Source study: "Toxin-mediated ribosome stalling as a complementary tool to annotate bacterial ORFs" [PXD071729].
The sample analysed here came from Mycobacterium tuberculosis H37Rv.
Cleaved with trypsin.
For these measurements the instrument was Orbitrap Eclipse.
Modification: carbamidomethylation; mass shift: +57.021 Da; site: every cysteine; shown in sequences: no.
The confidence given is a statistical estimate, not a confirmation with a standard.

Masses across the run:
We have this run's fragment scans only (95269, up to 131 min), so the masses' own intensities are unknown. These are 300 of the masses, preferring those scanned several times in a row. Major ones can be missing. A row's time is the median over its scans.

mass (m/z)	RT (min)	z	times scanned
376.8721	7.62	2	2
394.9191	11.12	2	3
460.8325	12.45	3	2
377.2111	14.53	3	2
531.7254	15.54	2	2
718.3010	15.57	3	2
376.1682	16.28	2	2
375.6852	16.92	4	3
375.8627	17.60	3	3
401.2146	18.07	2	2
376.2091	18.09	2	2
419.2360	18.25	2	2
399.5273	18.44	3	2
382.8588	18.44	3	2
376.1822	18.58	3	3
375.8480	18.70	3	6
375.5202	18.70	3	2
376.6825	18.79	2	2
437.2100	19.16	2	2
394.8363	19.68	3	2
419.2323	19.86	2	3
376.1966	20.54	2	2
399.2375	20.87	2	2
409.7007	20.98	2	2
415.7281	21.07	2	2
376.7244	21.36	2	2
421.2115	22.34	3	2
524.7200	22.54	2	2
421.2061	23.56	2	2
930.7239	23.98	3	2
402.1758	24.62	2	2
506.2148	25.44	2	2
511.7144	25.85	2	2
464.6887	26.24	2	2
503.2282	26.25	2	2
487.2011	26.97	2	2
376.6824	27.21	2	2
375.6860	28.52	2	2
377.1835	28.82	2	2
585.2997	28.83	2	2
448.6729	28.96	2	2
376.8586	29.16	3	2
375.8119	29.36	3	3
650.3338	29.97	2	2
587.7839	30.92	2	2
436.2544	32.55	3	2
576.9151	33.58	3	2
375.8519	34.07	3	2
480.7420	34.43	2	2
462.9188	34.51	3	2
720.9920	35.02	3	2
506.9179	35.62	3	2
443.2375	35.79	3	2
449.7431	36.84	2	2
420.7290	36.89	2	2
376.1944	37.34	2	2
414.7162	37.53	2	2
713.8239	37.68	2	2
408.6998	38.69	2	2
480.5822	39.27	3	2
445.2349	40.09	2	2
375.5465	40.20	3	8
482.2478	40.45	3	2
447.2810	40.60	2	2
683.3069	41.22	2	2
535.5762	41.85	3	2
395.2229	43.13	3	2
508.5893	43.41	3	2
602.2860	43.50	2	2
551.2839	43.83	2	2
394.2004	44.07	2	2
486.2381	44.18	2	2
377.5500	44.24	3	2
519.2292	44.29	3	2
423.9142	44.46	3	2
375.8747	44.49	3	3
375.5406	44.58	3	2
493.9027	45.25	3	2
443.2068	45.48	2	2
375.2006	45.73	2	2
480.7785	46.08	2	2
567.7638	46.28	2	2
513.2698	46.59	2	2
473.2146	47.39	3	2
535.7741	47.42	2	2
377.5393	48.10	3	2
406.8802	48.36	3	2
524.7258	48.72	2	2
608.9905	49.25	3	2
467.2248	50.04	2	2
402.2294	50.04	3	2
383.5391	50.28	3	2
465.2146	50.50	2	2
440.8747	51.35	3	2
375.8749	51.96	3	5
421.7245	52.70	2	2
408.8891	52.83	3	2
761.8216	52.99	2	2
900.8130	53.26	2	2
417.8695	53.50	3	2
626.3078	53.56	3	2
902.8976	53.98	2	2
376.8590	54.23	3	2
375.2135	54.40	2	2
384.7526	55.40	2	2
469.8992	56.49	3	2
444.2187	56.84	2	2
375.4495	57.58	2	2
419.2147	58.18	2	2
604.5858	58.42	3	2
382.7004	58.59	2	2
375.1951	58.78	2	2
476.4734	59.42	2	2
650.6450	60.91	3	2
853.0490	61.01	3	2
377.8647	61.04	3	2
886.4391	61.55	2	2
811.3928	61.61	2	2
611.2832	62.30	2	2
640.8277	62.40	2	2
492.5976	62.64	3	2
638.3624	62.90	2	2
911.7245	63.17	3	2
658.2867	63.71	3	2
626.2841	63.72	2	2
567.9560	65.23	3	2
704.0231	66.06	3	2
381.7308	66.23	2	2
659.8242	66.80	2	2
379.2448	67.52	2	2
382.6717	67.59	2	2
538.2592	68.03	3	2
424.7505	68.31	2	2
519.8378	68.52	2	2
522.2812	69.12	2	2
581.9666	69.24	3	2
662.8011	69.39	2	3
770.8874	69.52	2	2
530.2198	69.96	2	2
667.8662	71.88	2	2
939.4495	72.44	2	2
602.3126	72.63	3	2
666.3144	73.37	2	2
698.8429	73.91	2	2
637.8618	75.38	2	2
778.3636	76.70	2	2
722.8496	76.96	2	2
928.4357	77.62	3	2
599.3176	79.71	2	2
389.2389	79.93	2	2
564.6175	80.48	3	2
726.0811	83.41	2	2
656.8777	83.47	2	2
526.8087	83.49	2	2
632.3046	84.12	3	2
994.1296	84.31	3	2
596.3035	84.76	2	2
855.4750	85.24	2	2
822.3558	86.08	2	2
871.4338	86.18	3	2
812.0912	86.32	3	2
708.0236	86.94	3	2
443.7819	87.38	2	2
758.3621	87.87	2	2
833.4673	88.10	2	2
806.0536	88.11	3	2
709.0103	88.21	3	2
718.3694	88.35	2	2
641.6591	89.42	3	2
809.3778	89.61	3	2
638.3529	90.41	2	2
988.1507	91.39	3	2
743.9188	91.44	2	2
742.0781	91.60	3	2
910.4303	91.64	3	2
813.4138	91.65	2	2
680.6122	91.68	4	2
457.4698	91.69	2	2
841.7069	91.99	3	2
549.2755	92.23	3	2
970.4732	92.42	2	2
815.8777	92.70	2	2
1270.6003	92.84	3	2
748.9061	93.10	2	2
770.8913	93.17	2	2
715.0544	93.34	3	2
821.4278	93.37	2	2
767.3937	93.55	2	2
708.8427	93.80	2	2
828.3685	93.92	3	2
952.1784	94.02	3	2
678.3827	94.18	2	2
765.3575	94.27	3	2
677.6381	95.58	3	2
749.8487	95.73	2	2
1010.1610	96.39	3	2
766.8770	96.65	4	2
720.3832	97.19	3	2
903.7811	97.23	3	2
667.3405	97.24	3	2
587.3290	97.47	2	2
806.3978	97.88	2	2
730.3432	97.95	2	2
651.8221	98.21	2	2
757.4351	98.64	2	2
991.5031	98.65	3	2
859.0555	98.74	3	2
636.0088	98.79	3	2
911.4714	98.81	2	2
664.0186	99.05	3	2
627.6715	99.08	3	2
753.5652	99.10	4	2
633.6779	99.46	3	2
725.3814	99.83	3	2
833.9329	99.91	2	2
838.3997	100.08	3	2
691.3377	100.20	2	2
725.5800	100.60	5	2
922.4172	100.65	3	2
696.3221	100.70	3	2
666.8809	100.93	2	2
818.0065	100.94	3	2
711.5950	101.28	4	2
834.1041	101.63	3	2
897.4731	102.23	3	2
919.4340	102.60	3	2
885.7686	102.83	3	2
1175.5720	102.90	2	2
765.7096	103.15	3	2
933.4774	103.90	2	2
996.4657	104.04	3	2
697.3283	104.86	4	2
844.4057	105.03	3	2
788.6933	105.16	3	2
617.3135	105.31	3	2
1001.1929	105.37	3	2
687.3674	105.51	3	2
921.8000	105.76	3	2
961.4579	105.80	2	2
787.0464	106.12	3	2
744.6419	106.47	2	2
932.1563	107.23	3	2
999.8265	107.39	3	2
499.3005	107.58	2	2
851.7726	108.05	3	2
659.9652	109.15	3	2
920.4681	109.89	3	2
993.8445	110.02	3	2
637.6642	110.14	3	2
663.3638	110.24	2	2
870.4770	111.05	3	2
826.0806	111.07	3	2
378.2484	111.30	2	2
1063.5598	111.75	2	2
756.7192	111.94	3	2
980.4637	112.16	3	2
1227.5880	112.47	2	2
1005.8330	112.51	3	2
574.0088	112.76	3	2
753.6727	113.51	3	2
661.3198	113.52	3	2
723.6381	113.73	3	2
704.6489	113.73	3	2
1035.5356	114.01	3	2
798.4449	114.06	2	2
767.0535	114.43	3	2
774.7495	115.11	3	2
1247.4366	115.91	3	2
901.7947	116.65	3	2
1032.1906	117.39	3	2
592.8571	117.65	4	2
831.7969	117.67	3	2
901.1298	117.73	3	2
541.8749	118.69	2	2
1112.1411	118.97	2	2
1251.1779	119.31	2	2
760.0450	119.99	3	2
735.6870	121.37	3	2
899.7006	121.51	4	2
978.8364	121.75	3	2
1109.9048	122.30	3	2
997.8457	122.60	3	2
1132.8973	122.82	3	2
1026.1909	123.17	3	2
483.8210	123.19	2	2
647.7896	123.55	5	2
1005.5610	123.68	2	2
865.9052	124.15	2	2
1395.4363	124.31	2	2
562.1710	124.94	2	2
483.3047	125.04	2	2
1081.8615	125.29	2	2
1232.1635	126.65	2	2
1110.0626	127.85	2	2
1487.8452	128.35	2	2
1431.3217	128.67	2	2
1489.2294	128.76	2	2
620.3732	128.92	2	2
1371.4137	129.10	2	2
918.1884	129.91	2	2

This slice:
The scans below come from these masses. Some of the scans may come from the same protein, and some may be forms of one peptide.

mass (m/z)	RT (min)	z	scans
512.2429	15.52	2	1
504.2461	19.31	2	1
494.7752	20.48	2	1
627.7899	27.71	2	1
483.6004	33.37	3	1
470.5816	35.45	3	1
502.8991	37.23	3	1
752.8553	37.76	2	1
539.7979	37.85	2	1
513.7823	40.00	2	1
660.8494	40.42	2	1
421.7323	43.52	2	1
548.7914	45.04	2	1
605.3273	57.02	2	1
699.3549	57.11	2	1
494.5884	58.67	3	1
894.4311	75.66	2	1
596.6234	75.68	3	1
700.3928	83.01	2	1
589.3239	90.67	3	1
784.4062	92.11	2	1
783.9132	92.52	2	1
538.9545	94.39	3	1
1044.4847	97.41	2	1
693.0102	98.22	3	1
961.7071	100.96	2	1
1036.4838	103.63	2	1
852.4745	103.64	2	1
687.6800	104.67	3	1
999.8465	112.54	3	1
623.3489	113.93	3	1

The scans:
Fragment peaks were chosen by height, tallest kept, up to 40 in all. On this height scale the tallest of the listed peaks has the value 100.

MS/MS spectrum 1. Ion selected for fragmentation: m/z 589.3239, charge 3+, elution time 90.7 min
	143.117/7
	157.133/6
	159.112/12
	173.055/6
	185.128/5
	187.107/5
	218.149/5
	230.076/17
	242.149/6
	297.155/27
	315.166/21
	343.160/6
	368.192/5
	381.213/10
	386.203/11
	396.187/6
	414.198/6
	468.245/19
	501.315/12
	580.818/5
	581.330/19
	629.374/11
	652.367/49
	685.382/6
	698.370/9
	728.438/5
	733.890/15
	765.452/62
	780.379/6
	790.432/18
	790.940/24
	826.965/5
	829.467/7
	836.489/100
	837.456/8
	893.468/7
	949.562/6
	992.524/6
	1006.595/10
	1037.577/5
Candidate sequences:
1. SVLATLDEREHQVIR, probability 60%
Fragment annotation: a2 at 159.112 | b2 at 187.107 | y11 2+ at 698.370 | y12 2+ at 733.890 | y13 2+ at 790.432 | y13 2+ M+1 at 790.940
Probable co-eluting peptide: GDGLALALSYAK (2+, m/z 589.82): b2 at 173.055 | y2 at 218.149 | b3 at 230.076 | b4 at 343.160 | y3 at 381.213 | b5 at 414.198 | y4 at 468.245 | y5 at 581.330 | y6 at 652.367 | y7 at 765.452 | y8 at 836.489 | y10 at 1006.595

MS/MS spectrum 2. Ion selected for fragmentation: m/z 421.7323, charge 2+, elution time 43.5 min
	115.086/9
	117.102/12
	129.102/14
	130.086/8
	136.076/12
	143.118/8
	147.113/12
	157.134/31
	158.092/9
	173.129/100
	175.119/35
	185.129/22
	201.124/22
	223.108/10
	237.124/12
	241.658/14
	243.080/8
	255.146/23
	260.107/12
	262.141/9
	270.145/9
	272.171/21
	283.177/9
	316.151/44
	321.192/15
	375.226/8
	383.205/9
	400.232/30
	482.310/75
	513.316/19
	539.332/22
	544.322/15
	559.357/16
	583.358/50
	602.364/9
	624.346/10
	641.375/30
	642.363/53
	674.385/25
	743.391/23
Candidate sequences:
1. VCTPLPR, probability 99%
Fragment annotation: y1-NH3 at 158.092 | y1 at 175.119 | y4 2+ at 241.658 | y2-NH3 at 255.146 | b2 at 260.107 | y2 at 272.171 | y5-H2O 2+ at 283.177 | y4 at 482.310 | y5 at 583.358 | y6 at 743.391

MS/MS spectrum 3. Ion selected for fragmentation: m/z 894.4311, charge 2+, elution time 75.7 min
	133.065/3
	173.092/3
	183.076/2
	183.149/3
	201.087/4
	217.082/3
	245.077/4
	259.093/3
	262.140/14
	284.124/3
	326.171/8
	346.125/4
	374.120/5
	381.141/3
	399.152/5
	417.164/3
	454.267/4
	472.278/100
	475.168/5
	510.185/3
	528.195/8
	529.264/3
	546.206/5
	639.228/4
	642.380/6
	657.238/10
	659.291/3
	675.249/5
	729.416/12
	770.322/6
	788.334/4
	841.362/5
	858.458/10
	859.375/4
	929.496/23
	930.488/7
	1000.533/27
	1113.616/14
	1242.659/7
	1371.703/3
Candidate sequences:
1. EATDEELAAESGIPIDK, probability 99%
Fragment annotation: a2 at 173.092 | b2-H2O at 183.076 | b2 at 201.087 | TD internal at 217.082 | DE internal at 245.077 | EE internal at 259.093 | y2 at 262.140 | b3-H2O at 284.124 | PID internal at 326.171 | TDE internal at 346.125 | DEE internal at 374.120 | b4-H2O at 399.152 | b4 at 417.164 | y4-H2O at 454.267 | y4 at 472.278 | TDEE internal at 475.168 | b5-H2O at 528.195 | b5 at 546.206 | y6 at 642.380 | b6-H2O at 657.238 | b6 at 675.249 | y7 at 729.416 | b7-H2O at 770.322 | b7 at 788.334 | b8-H2O at 841.362 | y8 at 858.458 | b8 at 859.375 | y9 at 929.496 | y10 at 1000.533 | y11 at 1113.616 | y12 at 1242.659 | y13 at 1371.703

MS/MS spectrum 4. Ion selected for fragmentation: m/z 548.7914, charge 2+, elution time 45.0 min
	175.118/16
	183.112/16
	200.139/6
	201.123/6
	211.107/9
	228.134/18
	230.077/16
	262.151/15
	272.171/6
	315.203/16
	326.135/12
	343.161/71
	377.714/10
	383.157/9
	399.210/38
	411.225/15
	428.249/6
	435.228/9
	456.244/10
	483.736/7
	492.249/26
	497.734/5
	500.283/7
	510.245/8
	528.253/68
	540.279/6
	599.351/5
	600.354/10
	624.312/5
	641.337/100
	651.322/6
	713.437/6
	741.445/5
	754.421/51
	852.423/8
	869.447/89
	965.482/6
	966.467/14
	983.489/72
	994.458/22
Candidate sequences:
1. INDLLEHSR, probability 99%
Fragment annotation: y1 at 175.118 | a2 at 200.139 | b2-NH3 at 211.107 | b2 at 228.134 | ND internal at 230.077 | y2 at 262.151 | b3-NH3 at 326.135 | b3 at 343.161 | y6 2+ at 377.714 | y3 at 399.210 | a4 at 428.249 | y7 2+ at 435.228 | b4 at 456.244 | y8-NH3 2+ at 483.736 | y8 2+ at 492.249 | y4-H2O at 510.245 | y4 at 528.253 | prec-NH3 2+ at 540.279 | y5-NH3 at 624.312 | y5 at 641.337 | y6 at 754.421 | y7-NH3 at 852.423 | y7 at 869.447 | y8-H2O at 965.482 | y8-NH3 at 966.467 | y8 at 983.489

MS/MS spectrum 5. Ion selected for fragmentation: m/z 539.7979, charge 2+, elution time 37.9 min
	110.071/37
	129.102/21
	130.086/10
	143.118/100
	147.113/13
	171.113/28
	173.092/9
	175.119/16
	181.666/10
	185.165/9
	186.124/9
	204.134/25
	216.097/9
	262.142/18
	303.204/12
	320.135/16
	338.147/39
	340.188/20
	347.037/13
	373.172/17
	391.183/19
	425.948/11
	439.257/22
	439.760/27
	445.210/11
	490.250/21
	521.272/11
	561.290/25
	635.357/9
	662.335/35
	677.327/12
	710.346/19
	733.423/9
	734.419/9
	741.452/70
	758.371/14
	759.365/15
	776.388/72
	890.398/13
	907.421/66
Candidate sequences:
1. AEHPIEVVGK, probability 99%
Fragment annotation: immonium H at 110.071 | y1-H2O at 129.102 | y1-NH3 at 130.086 | y1 at 147.113 | a2 at 173.092 | y2-H2O at 186.124 | y2 at 204.134 | y3 at 303.204 | b3-H2O at 320.135 | b3 at 338.147 | PIE internal at 340.188 | PIEV internal at 439.257 | y8 2+ at 439.760 | b6 at 677.327 | y7 at 741.452 | b7 at 776.388

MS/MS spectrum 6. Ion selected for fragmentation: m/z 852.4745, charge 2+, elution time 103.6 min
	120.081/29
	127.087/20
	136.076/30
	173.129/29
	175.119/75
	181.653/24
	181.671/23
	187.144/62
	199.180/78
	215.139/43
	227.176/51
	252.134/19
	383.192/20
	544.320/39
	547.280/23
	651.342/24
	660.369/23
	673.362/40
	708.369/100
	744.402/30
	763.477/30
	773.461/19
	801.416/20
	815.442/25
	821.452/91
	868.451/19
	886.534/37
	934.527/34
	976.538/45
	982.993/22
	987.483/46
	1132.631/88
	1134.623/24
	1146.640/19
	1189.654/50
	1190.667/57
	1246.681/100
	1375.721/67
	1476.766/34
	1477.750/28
Candidate sequences:
1. ILTEGGPTLLGTFVER at M+1, probability 99%
Fragment annotation: immonium F at 120.081 | y1 at 175.119 | LT-CO internal at 187.144 | a2 at 199.180 | LT internal at 215.139 | b2 at 227.176 | y5 at 651.342 | y6 at 708.369 | y7 at 821.452 | y8 at 934.527 | y10 at 1132.631 | y11 at 1189.654 | y11 M+1 at 1190.667 | y12 at 1246.681 | y13 at 1375.721 | y14 at 1476.766

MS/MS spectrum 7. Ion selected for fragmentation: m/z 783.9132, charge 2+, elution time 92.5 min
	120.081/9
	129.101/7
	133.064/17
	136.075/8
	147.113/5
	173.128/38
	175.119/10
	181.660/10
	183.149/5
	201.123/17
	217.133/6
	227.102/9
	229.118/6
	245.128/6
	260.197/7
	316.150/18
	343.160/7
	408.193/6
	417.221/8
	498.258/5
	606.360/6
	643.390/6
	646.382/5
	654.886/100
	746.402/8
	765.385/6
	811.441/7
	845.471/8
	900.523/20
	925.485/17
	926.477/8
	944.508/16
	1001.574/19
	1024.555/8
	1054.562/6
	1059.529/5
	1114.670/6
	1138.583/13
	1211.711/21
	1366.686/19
Candidate sequences:
1. TVDLNVNGTMYVLK, probability 99%
Fragment annotation: y1-H2O at 129.101 | immonium Y at 136.075 | y1 at 147.113 | a2 at 173.128 | b2 at 201.123 | y2 at 260.197 | b3 at 316.150 | DLN internal at 343.160 | y7 at 811.441 | y8 at 925.485 | y9 at 1024.555 | y10 at 1138.583 | y12 at 1366.686
Probable co-eluting peptide: AGEPPLTGSLLIGGAGR (2+, m/z 783.44): y1 at 175.119 | y5 at 417.221 | y7 at 643.390 | y10 at 900.523 | y11 at 1001.574 | y13 at 1211.711

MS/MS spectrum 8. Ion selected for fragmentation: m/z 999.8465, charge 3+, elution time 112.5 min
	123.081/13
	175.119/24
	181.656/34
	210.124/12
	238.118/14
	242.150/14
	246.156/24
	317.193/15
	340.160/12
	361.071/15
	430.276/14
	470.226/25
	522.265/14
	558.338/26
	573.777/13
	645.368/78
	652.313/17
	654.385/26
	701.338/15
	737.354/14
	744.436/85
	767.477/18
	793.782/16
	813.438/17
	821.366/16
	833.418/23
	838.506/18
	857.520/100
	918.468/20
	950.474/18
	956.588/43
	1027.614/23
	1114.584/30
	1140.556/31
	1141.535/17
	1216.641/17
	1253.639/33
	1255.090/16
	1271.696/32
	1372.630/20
Candidate sequences:
1. LAGLAEVIACSGDDPGTVDEAVLVSQLAAR, probability 99%
Fragment annotation: y1 at 175.119 | b3 at 242.150 | y2 at 246.156 | y3 at 317.193 | y4 at 430.276 | PGTVD internal at 470.226 | y5 at 558.338 | y6 at 645.368 | b7 at 654.385 | y7 at 744.436 | b8 at 767.477 | y16 2+ at 813.438 | b9 at 838.506 | y8 at 857.520 | y9 at 956.588 | y10 at 1027.614 | y12 at 1271.696 | b14 at 1372.630

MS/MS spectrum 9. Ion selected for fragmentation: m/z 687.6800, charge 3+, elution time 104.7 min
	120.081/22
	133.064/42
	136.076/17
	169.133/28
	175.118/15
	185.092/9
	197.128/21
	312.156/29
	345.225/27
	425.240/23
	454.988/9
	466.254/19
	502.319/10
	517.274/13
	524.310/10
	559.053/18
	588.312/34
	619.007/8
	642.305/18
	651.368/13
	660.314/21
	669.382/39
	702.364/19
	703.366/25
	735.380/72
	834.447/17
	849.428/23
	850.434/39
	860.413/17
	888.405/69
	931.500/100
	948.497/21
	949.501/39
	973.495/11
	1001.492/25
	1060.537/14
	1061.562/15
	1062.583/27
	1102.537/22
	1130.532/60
Candidate sequences:
1. RGPDFSPMLEPVFGADGLR, probability 98%
Fragment annotation: immonium F at 120.081 | PV-CO internal at 169.133 | y1 at 175.118 | SP internal at 185.092 | PV internal at 197.128 | y3 at 345.225 | y9 2+ at 466.254 | y6 at 588.312 | b6-H2O at 642.305 | b6 at 660.314 | y7 at 735.380 | y8 at 834.447 | a8 at 860.413 | b8 at 888.405 | y9 at 931.500 | a9 at 973.495 | b9 at 1001.492 | y10 at 1060.537 | a10 at 1102.537 | b10 at 1130.532

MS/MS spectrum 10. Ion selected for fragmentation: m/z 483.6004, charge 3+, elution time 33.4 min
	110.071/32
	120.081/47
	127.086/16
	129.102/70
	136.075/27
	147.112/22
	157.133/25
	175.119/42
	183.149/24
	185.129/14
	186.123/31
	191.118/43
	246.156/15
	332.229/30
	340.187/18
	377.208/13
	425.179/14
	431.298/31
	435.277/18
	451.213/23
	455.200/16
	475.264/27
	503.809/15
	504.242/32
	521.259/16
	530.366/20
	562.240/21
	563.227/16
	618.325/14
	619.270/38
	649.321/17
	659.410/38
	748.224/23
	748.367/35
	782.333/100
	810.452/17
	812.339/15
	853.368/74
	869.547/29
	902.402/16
Candidate sequences:
1. QNAEHPIEVVGKK, probability 99%
Fragment annotation: immonium H at 110.071 | y1-H2O at 129.102 | y1 at 147.112 | y3 at 332.229 | PIE internal at 340.187 | b4-H2O at 425.179 | y4 at 431.298 | y8 2+ at 435.277 | b8-H2O 2+ at 451.213 | y9 2+ at 503.809 | y5 at 530.366 | b5-H2O at 562.240 | b5-NH3 at 563.227 | y6 at 659.410 | y8 at 869.547 | b8-NH3 at 902.402

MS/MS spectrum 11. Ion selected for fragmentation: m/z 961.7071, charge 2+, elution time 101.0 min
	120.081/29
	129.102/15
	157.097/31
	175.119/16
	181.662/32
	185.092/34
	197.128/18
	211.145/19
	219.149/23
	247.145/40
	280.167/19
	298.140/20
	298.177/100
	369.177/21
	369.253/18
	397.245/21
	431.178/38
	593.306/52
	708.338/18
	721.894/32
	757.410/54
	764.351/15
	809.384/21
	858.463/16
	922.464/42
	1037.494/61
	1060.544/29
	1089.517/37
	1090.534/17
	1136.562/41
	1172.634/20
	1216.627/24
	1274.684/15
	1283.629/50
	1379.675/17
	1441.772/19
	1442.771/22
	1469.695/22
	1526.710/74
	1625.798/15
Candidate sequences: unassigned
Part of the spectrum fits: SPLVGGEFVDLTDAYSPR (2+, m/z 961.98): y1 at 175.119 | b2 at 185.092 | b3 at 298.177 | b4 at 397.245 | y5 at 593.306 | y7 at 809.384 | y8 at 922.464 | y9 at 1037.494 | y10 at 1136.562 | y11 at 1283.629 | y13 at 1469.695 | y14 at 1526.710

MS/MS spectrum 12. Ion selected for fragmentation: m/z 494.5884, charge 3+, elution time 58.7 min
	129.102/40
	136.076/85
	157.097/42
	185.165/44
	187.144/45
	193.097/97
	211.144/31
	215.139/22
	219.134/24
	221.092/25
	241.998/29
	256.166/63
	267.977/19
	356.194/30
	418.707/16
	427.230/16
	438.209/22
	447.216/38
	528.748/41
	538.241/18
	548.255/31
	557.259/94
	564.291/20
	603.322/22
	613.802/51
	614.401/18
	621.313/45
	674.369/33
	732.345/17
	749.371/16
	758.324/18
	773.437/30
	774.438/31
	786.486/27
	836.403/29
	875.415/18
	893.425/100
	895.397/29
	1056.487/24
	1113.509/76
Candidate sequences:
1. VGVIGYGSQGHAHSL, probability 99%
Fragment annotation: a2 at 129.102 | immonium Y at 136.076 | b2 at 157.097 | GY-CO internal at 193.097 | y2 at 219.134 | GY internal at 221.092 | b3 at 256.166 | y3 at 356.194 | y8 2+ at 418.707 | y4 at 427.230 | y9-H2O 2+ at 438.209 | y9 2+ at 447.216 | y10 2+ at 528.748 | y11-H2O 2+ at 548.255 | y11 2+ at 557.259 | y5 at 564.291 | y12 2+ at 613.802 | y6 at 621.313 | y7-NH3 at 732.345 | y7 at 749.371 | y8 at 836.403 | y9-H2O at 875.415 | y9 at 893.425 | y10 at 1056.487 | y11 at 1113.509

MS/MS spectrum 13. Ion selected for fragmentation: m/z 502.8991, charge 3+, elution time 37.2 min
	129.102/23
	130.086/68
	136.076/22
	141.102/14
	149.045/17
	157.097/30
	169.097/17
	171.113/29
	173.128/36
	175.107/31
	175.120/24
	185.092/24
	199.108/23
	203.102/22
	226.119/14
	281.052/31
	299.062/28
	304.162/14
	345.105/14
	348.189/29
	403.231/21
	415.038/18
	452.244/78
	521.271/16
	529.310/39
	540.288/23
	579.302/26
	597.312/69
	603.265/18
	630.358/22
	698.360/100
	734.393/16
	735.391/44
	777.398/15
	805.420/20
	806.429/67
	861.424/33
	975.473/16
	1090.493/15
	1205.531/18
Candidate sequences:
1. TTVDDNYTGHVER, probability 99%
Fragment annotation: immonium Y at 136.076 | a2 at 175.107 | y1 at 175.120 | b2-H2O at 185.092 | b2 at 203.102 | y2 at 304.162 | DDN internal at 345.105 | y3 at 403.231 | y4 at 540.288 | y5-H2O at 579.302 | y5 at 597.312 | y10 2+ at 603.265 | y6 at 698.360 | y7 at 861.424 | y8 at 975.473 | y9 at 1090.493 | y10 at 1205.531

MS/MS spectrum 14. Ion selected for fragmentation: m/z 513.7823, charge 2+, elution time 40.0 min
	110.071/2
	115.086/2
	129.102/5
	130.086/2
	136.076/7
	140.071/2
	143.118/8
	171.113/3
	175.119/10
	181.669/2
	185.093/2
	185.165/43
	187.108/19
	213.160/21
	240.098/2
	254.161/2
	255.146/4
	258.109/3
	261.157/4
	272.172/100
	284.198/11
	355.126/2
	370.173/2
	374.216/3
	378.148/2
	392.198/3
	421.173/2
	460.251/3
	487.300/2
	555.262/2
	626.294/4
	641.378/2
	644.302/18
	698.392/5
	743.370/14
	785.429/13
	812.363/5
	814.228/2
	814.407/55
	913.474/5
Candidate sequences:
1. LVAVEQDPR, probability 99%
Fragment annotation: VA-CO internal at 143.118 | VA internal at 171.113 | y1 at 175.119 | a2 at 185.165 | b2 at 213.160 | EQ-H2O internal at 240.098 | y2-H2O at 254.161 | y2-NH3 at 255.146 | EQ internal at 258.109 | y2 at 272.172 | b3 at 284.198 | y3-NH3 at 370.173 | y5-H2O at 626.294 | y5 at 644.302 | y6 at 743.370 | y7 at 814.407 | y8 at 913.474

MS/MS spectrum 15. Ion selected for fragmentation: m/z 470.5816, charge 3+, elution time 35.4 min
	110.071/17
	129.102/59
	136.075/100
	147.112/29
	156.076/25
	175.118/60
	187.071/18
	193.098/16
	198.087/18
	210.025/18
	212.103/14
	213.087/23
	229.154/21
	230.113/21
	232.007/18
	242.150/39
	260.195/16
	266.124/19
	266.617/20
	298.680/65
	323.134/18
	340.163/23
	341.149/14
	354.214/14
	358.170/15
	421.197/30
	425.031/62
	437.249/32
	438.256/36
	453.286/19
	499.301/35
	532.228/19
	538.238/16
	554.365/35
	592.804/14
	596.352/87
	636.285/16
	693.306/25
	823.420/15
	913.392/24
Candidate sequences:
1. KVGVIGYGSQGHAH, probability 90%
Fragment annotation: immonium H at 110.071 | immonium Y at 136.075 | y1 at 156.076 | GHA internal at 266.124 | y5-NH3 2+ at 266.617 | y4 at 421.197 | y5-NH3 at 532.228 | b6 at 554.365 | y6 at 636.285 | y7 at 693.306 | y9 at 913.392

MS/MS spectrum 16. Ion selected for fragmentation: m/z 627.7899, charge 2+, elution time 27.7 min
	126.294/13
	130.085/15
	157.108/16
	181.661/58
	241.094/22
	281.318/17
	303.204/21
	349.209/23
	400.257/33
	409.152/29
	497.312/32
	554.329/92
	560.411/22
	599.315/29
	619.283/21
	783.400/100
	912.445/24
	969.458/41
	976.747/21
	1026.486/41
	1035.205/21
Candidate sequences:
1. GGNGGEGGDGPPGVK, probability 99%
Fragment annotation: y1-NH3 at 130.085 | y3 at 303.204 | y4 at 400.257 | y5 at 497.312 | y6 at 554.329 | prec-NH3 2+ at 619.283 | y9 at 783.400 | y10 at 912.445 | y11 at 969.458 | y12 at 1026.486

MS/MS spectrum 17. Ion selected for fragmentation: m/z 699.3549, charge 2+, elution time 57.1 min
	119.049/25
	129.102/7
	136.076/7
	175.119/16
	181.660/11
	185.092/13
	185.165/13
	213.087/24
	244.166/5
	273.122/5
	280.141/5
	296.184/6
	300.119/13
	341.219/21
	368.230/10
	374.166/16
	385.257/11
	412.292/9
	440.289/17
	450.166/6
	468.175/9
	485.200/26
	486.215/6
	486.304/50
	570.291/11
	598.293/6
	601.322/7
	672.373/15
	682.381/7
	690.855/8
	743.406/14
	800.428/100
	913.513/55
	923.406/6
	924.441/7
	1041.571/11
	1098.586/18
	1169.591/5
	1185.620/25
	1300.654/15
Candidate sequences:
1. PDSGQLGAADTPLR, probability 99%
Fragment annotation: y1 at 175.119 | a2 at 185.092 | b2 at 213.087 | SGQ internal at 273.122 | b3 at 300.119 | y3-NH3 at 368.230 | y3 at 385.257 | b5-NH3 at 468.175 | b5 at 485.200 | y4 at 486.304 | y6 at 672.373 | y7 at 743.406 | y8 at 800.428 | y9 at 913.513 | y10 at 1041.571 | y11 at 1098.586 | y12 at 1185.620 | y13 at 1300.654

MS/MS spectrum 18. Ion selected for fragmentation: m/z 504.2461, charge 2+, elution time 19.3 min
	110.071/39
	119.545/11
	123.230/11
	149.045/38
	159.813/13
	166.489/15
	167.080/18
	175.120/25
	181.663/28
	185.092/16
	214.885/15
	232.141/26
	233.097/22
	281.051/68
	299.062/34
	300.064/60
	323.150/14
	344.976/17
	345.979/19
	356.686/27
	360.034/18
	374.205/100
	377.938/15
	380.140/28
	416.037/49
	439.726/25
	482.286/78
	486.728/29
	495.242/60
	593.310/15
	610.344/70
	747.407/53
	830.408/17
Candidate sequences:
1. EMHQHLGR, probability 99%
Fragment annotation: immonium H at 110.071 | y1 at 175.120 | y2 at 232.141 | a2 at 233.097 | y6 2+ at 374.205 | b3-H2O at 380.140 | y7 2+ at 439.726 | y4 at 482.286 | prec-H2O 2+ at 495.242 | y5 at 610.344 | y6 at 747.407

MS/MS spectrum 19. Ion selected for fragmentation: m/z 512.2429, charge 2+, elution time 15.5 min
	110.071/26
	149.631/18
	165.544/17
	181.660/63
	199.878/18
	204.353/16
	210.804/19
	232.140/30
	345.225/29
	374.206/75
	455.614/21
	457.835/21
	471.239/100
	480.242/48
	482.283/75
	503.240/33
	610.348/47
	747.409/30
Relative to scan 18, this peptide measures about 15.99 Da heavier. The peaks in common include scan 18's y2, y4, y5, y6 and y6 2+.
Candidate sequences:
1. EM[Oxidation]HQHLGR, probability 99%
Fragment annotation: immonium H at 110.071 | y2 at 232.140 | y3 at 345.225 | y6 2+ at 374.206 | prec-CH4SO 2+ at 480.242 | y4 at 482.283 | prec-H2O 2+ at 503.240 | y5 at 610.348 | y6 at 747.409

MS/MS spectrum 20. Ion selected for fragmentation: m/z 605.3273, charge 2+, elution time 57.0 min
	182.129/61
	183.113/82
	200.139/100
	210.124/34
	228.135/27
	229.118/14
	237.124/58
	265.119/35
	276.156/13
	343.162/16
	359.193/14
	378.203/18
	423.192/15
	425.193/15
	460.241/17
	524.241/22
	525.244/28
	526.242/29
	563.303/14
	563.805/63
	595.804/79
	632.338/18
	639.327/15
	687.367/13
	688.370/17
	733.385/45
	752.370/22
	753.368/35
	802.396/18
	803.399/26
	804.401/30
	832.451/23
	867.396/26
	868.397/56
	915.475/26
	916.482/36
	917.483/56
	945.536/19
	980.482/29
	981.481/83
Candidate sequences:
1. TYLVTGGGSGIGK, probability 90%
Fragment annotation: a2 at 237.124 | b2 at 265.119 | b3 at 378.203 | y8 at 632.338 | y9 at 733.385 | y10 at 832.451 | y11 at 945.536

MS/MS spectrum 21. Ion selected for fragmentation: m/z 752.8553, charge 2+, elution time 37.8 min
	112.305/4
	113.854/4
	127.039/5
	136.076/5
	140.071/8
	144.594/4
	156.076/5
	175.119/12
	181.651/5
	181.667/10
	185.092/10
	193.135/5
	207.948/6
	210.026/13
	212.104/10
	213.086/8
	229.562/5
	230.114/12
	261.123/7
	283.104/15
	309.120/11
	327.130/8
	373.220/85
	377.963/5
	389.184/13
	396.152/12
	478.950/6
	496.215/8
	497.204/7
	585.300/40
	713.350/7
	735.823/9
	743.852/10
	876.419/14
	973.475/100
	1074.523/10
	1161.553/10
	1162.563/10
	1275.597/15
Candidate sequences:
1. QTNSTPYQPDPTR, probability 99%
Fragment annotation: immonium Y at 136.076 | y1 at 175.119 | b2-H2O at 212.104 | b2-NH3 at 213.086 | b2 at 230.114 | PY internal at 261.123 | b3-NH3 at 327.130 | y3 at 373.220 | PYQ internal at 389.184 | y5 at 585.300 | prec-H2O 2+ at 743.852 | y7 at 876.419 | y8 at 973.475 | y9 at 1074.523 | y10 at 1161.553 | y10 M+1 at 1162.563 | y11 at 1275.597

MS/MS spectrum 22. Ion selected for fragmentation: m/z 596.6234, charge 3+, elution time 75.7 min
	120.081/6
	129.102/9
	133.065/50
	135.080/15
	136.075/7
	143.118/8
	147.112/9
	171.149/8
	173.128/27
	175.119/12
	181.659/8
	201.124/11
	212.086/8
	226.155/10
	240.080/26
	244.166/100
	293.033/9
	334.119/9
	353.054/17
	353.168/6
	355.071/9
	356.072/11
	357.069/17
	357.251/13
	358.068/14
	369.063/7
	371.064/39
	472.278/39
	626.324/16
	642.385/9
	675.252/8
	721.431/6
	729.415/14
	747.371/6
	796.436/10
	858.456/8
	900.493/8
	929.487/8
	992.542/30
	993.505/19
The same neutral mass as scan 3, at another charge and at about the same time. The peaks in common include scan 3's b6, y4, y6, y7, y8 and y9.
Candidate sequences:
1. EATDEELAAESGIPIDK, probability 90%
Fragment annotation: y1-H2O at 129.102 | y1 at 147.112 | y4 at 472.278 | y6 at 642.385 | b6 at 675.252 | y7 at 729.415 | y8 at 858.456 | y9 at 929.487

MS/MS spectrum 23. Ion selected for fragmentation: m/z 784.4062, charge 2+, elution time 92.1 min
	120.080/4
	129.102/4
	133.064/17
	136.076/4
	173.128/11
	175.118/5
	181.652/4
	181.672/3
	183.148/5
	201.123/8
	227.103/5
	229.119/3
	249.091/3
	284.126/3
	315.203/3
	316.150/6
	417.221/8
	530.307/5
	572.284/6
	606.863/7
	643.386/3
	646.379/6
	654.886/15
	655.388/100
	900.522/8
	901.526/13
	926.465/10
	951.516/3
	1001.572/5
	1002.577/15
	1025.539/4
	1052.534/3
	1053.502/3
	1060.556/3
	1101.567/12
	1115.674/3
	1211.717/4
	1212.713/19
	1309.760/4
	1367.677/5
Compared with scan 7, the neutral mass is about 0.99 Da heavier. Recurring here: that scan's b2 and b3. Shifted by that mass: scan 7's y8 to 926.465, y9 to 1025.539, y12 to 1367.677.
Candidate sequences:
1. TVDLNVN[Deamidated]GTMYVLK, probability 60%
Fragment annotation: y1-H2O at 129.102 | immonium Y at 136.076 | a2 at 173.128 | b2 at 201.123 | b3 at 316.150 | y8 at 926.465 | y9 at 1025.539 | y12 at 1367.677

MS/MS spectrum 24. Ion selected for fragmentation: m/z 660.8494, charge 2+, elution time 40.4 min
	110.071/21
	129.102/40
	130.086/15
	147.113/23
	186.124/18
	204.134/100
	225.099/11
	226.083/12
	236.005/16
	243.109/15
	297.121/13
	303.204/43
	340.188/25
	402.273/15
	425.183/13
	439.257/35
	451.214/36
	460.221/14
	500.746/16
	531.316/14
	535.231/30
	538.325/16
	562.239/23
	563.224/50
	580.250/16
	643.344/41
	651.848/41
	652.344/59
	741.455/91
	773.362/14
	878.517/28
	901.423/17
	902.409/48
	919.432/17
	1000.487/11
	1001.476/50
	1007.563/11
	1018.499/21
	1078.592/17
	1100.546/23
Compared with scan 10, the neutral mass is about 128.10 Da lighter. Recurring here: that scan's y1. Shifted by that mass: scan 10's y3 to 204.134 (y2 here), y4 to 303.204 (y3 here), y5 to 402.273 (y4 here), y6 to 531.316 (y5 here), y8 to 741.455 (y7 here).
Candidate sequences:
1. QNAEHPIEVVGK, probability 99%
Fragment annotation: immonium H at 110.071 | y1-H2O at 129.102 | y1-NH3 at 130.086 | y1 at 147.113 | y2-H2O at 186.124 | y2 at 204.134 | b2-H2O at 225.099 | b2-NH3 at 226.083 | b2 at 243.109 | b3-NH3 at 297.121 | y3 at 303.204 | PIE internal at 340.188 | y4 at 402.273 | b4-H2O at 425.183 | PIEV internal at 439.257 | b8-H2O 2+ at 451.214 | b8 2+ at 460.221 | b9-H2O 2+ at 500.746 | y5 at 531.316 | PIEVV internal at 538.325 | b5-H2O at 562.239 | b5-NH3 at 563.224 | b5 at 580.250 | prec-H2O 2+ at 651.848 | prec-NH3 2+ at 652.344 | y7 at 741.455 | b7-NH3 at 773.362 | y8 at 878.517 | b8-H2O at 901.423 | b8-NH3 at 902.409 | b8 at 919.432 | b9-H2O at 1000.487 | b9-NH3 at 1001.476 | y9 at 1007.563 | b9 at 1018.499 | y10 at 1078.592 | b10-NH3 at 1100.546

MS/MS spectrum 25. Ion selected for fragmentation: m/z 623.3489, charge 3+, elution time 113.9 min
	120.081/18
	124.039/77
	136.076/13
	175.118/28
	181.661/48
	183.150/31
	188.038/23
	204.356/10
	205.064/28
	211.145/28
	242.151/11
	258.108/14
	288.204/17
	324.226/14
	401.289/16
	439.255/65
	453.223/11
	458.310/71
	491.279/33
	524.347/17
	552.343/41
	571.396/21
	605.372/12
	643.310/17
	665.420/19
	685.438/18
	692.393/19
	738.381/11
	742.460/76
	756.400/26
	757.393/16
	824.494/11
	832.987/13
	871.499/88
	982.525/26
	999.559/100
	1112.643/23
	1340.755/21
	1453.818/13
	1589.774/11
Candidate sequences:
1. GM[Oxidation]PLLDLIQEGNLGLIR, probability 99%
Fragment annotation: y1 at 175.118 | PL-CO internal at 183.150 | b2 at 205.064 | PL internal at 211.145 | IQ internal at 242.151 | QE internal at 258.108 | y2 at 288.204 | PLL internal at 324.226 | y3 at 401.289 | PLLD internal at 439.255 | y4 at 458.310 | y9-H2O 2+ at 491.279 | PLLDL internal at 552.343 | y5 at 571.396 | b6 at 643.310 | PLLDLI internal at 665.420 | y6 at 685.438 | b7-H2O at 738.381 | y7 at 742.460 | b7 at 756.400 | y8 at 871.499 | y9-NH3 at 982.525 | y9 at 999.559 | y10 at 1112.643 | y12 at 1340.755

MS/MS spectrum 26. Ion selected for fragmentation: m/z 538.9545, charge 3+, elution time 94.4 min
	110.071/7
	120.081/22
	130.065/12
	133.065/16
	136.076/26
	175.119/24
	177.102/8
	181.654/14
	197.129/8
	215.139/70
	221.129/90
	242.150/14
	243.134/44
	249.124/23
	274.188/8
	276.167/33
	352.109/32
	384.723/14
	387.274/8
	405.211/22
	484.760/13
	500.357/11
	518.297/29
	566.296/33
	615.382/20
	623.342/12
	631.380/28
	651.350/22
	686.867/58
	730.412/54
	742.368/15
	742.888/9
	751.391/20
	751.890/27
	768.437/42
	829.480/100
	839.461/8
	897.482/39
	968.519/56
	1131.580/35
Candidate sequences:
1. IEAGLYAEHLLETR, probability 99%
Fragment annotation: immonium H at 110.071 | immonium Y at 136.076 | y1 at 175.119 | a2 at 215.139 | AGL internal at 242.150 | b2 at 243.134 | y2 at 276.167 | y6 2+ at 384.723 | y3 at 405.211 | y8 2+ at 484.760 | y4 at 518.297 | y9 2+ at 566.296 | y5 at 631.380 | y11 2+ at 651.350 | y12 2+ at 686.867 | y13 2+ at 751.391 | y13 2+ M+1 at 751.890 | y6 at 768.437 | y7 at 897.482 | y8 at 968.519 | y9 at 1131.580
Probable co-eluting peptide: TFVDDLLVR (2+, m/z 539.30): b2 at 249.124 | y2 at 274.188 | y3 at 387.274 | y4 at 500.357 | y5 at 615.382 | y6 at 730.412 | y7 at 829.480

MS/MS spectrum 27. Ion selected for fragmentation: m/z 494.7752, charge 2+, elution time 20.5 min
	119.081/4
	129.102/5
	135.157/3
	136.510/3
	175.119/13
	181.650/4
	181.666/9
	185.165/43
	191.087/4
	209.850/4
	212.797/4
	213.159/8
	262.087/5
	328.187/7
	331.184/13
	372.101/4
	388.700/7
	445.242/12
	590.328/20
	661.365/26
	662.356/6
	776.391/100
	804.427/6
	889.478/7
Candidate sequences:
1. VIDAGTKER, probability 99%
Fragment annotation: y1 at 175.119 | a2 at 185.165 | b2 at 213.159 | b3 at 328.187 | y6 2+ at 331.184 | y7 2+ at 388.700 | y8 2+ at 445.242 | y5 at 590.328 | y6 at 661.365 | y7 at 776.391 | y8 at 889.478

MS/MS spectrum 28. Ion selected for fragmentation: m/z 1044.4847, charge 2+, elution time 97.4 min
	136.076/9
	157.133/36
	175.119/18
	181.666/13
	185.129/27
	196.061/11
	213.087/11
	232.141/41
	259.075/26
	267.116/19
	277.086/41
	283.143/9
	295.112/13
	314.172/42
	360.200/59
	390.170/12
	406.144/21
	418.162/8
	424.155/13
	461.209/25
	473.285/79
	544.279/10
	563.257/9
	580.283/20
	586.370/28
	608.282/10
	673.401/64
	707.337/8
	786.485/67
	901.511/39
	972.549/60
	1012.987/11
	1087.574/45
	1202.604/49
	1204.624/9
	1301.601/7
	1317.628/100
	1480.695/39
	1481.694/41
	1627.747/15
Candidate sequences:
1. ALEM[Oxidation]FYDDDADLSIIQGR, probability 99%
Fragment annotation: immonium Y at 136.076 | a2 at 157.133 | y1 at 175.119 | b2 at 185.129 | y2 at 232.141 | EM[Oxidation]-H2O internal at 259.075 | M[Oxidation]F-CO internal at 267.116 | EM[Oxidation] internal at 277.086 | M[Oxidation]F internal at 295.112 | b3 at 314.172 | y3 at 360.200 | LEM[Oxidation] internal at 390.170 | EM[Oxidation]F-H2O internal at 406.144 | EM[Oxidation]F internal at 424.155 | b4 at 461.209 | y4 at 473.285 | b5-CH4SO at 544.279 | a5 at 580.283 | y5 at 586.370 | b5 at 608.282 | y6 at 673.401 | b6-CH4SO at 707.337 | y7 at 786.485 | y8 at 901.511 | y9 at 972.549 | y10 at 1087.574 | y11 at 1202.604 | y12 at 1317.628 | y13 at 1480.695 | y13 M+1 at 1481.694

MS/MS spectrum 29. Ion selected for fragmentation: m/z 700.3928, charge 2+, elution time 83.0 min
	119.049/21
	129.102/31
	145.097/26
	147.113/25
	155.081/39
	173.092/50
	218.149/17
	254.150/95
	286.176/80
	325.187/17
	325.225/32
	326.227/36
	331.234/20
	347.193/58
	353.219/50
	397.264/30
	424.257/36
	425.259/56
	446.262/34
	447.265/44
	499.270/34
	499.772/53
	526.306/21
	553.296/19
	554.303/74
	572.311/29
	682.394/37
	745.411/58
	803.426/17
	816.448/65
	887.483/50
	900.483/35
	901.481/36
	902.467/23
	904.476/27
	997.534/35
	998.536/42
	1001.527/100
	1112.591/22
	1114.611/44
Candidate sequences:
1. TALLNAAGEVELAK, probability 99%
Fragment annotation: y1-H2O at 129.102 | a2 at 145.097 | y1 at 147.113 | b2-H2O at 155.081 | b2 at 173.092 | y2 at 218.149 | b3 at 286.176 | y3 at 331.234 | y7 at 745.411 | y8 at 816.448 | y9 at 887.483 | y10 at 1001.527 | y11 at 1114.611

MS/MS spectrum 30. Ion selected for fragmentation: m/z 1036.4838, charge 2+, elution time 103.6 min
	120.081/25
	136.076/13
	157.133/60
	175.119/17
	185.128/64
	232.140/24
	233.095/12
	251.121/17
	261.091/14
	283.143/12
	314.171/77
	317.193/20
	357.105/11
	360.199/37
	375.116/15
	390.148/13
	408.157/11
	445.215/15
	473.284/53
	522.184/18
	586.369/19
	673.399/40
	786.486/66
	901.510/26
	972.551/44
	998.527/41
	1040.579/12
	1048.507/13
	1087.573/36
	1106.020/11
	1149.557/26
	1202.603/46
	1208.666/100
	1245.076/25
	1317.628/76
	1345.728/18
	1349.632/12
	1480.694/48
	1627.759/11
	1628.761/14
Relative to scan 28, this peptide measures about 16.00 Da lighter. Shared peaks include scan 28's y6, y7, y8, y9, y10, y11, y12 and y13. Shifted by that mass: that scan's b4 to 445.215.
Candidate sequences:
1. ALEMFYDDDADLSIIQGR, probability 99%
Fragment annotation: immonium F at 120.081 | immonium Y at 136.076 | a2 at 157.133 | y1 at 175.119 | b2 at 185.128 | y2 at 232.140 | EM-CO internal at 233.095 | EM internal at 261.091 | b3 at 314.171 | y3 at 360.199 | EMF-H2O internal at 390.148 | EMF internal at 408.157 | b4 at 445.215 | y4 at 473.284 | y5 at 586.369 | y6 at 673.399 | y7 at 786.486 | y8 at 901.510 | y9 at 972.551 | y10 at 1087.573 | y11 at 1202.603 | y12 at 1317.628 | y13 at 1480.694 | y14 at 1627.759 | y14 M+1 at 1628.761
Probable co-eluting peptide: DGSDFVFMDSQDYEQHPLPEALVGDAAR (3+, m/z 1037.13): y3 at 317.193 | b4 at 375.116 | b5 at 522.184 | y10 at 998.527 | y12 at 1208.666 | y13 at 1345.728

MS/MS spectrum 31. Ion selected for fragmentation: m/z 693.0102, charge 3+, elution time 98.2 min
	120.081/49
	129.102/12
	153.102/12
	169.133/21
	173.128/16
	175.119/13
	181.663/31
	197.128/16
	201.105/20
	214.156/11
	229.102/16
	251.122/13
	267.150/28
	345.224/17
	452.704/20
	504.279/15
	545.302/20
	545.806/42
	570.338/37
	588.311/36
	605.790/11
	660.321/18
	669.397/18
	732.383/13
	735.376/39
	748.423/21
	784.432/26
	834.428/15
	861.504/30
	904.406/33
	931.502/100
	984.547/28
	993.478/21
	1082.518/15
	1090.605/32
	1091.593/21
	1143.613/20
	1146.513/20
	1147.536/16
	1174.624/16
Relative to scan 9, this peptide measures about 15.99 Da heavier. Shared peaks include scan 9's b6, y1, y3, y6, y7 and y9. Moved by the same mass: scan 9's b8 to 904.406, b10 to 1146.513.
Candidate sequences:
1. RGPDFSPM[Oxidation]LEPVFGADGLR, probability 90%
Fragment annotation: immonium F at 120.081 | y1 at 175.119 | y3 at 345.224 | b8 2+ at 452.704 | y6 at 588.311 | b6 at 660.321 | y7 at 735.376 | b8 at 904.406 | y9 at 931.502 | b10 at 1146.513
Probable co-eluting peptide: VAAAGFDTM[Oxidation]LVTVDVPVAGAR (3+, m/z 692.70): y6 at 570.338 | y8 at 784.432 | y10 at 984.547 | b10 at 993.478

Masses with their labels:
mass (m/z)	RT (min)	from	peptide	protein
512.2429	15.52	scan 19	EM[Oxidation]HQHLGR	sigB
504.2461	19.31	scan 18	EMHQHLGR	sigB
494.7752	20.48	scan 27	VIDAGTKER	ilvC
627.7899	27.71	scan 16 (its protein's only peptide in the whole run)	GGNGGEGGDGPPGVK	PE-PGRS family protein PE_PGRS38 (L7N6A1) (rests on one peptide)
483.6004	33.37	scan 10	QNAEHPIEVVGKK	ilvC
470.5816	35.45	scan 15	KVGVIGYGSQGHAH	ilvC
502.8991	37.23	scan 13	TTVDDNYTGHVER	Conserved protein (O06154)
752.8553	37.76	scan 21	QTNSTPYQPDPTR	lpqF
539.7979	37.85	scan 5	AEHPIEVVGK	ilvC
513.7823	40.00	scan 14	LVAVEQDPR	ilvC
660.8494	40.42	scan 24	QNAEHPIEVVGK	ilvC
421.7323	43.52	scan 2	VCTPLPR	Glucose 1-dehydrogenase (A0ABD4Q838)
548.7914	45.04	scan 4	INDLLEHSR	sigB
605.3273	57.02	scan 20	TYLVTGGGSGIGK	Glucose 1-dehydrogenase (A0ABD4Q838)
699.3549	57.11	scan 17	PDSGQLGAADTPLR	ribD2
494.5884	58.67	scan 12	VGVIGYGSQGHAHSL	ilvC
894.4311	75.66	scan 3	EATDEELAAESGIPIDK	sigB
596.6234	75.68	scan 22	EATDEELAAESGIPIDK	sigB
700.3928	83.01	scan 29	TALLNAAGEVELAK	sigB
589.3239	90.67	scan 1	SVLATLDEREHQVIR (uncertain)	sigB, if the peptide is right
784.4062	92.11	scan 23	TVDLNVN[Deamidated]GTMYVLK (uncertain)	Glucose 1-dehydrogenase (A0ABD4Q838), if the peptide is right
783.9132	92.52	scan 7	TVDLNVNGTMYVLK	Glucose 1-dehydrogenase (A0ABD4Q838)
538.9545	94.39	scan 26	IEAGLYAEHLLETR	sigB
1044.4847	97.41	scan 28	ALEM[Oxidation]FYDDDADLSIIQGR	ilvC
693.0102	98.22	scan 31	RGPDFSPM[Oxidation]LEPVFGADGLR	Glucose 1-dehydrogenase (A0ABD4Q838)
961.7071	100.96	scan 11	no label	-
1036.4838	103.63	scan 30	ALEMFYDDDADLSIIQGR	ilvC
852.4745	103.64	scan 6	ILTEGGPTLLGTFVER at M+1	ribD2
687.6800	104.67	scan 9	RGPDFSPMLEPVFGADGLR	Glucose 1-dehydrogenase (A0ABD4Q838)
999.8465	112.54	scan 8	LAGLAEVIACSGDDPGTVDEAVLVSQLAAR	ribD2
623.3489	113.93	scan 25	GM[Oxidation]PLLDLIQEGNLGLIR	sigB

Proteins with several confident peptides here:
- Scans 2, 7, 9, 20 and 31: 4 peptides of Glucose 1-dehydrogenase (J8J21_17585, A0ABD4Q838). These scans cover residues 9-21, 113-126, 211-217 and 254-272 of its 276 residues. Scan 23 may belong here too.
- Scans 3, 4, 18, 19, 22, 25, 26 and 29: 6 peptides of RNA polymerase sigma factor SigB (sigB, P9WGI5). These scans cover residues 37-50, 52-65, 109-125 and 180-213 of its 323 residues. Scan 1 may belong here too.
- Scans 5, 10, 12, 14, 15, 24, 27, 28 and 30: 8 peptides of Ketol-acid reductoisomerase (NADP(+)) (ilvC, P9WKJ7). These scans cover residues 2-35, 151-159, 267-275 and 309-321 of its 337 residues.
- Scans 6, 8 and 17: 3 peptides of 2,5-diamino-6-ribosylamino-4(3H)-pyrimidinone 5'-phosphate reductase (ribD2, A0A045IH52). These scans cover residues 2-15, 156-185 and 190-205 of its 258 residues.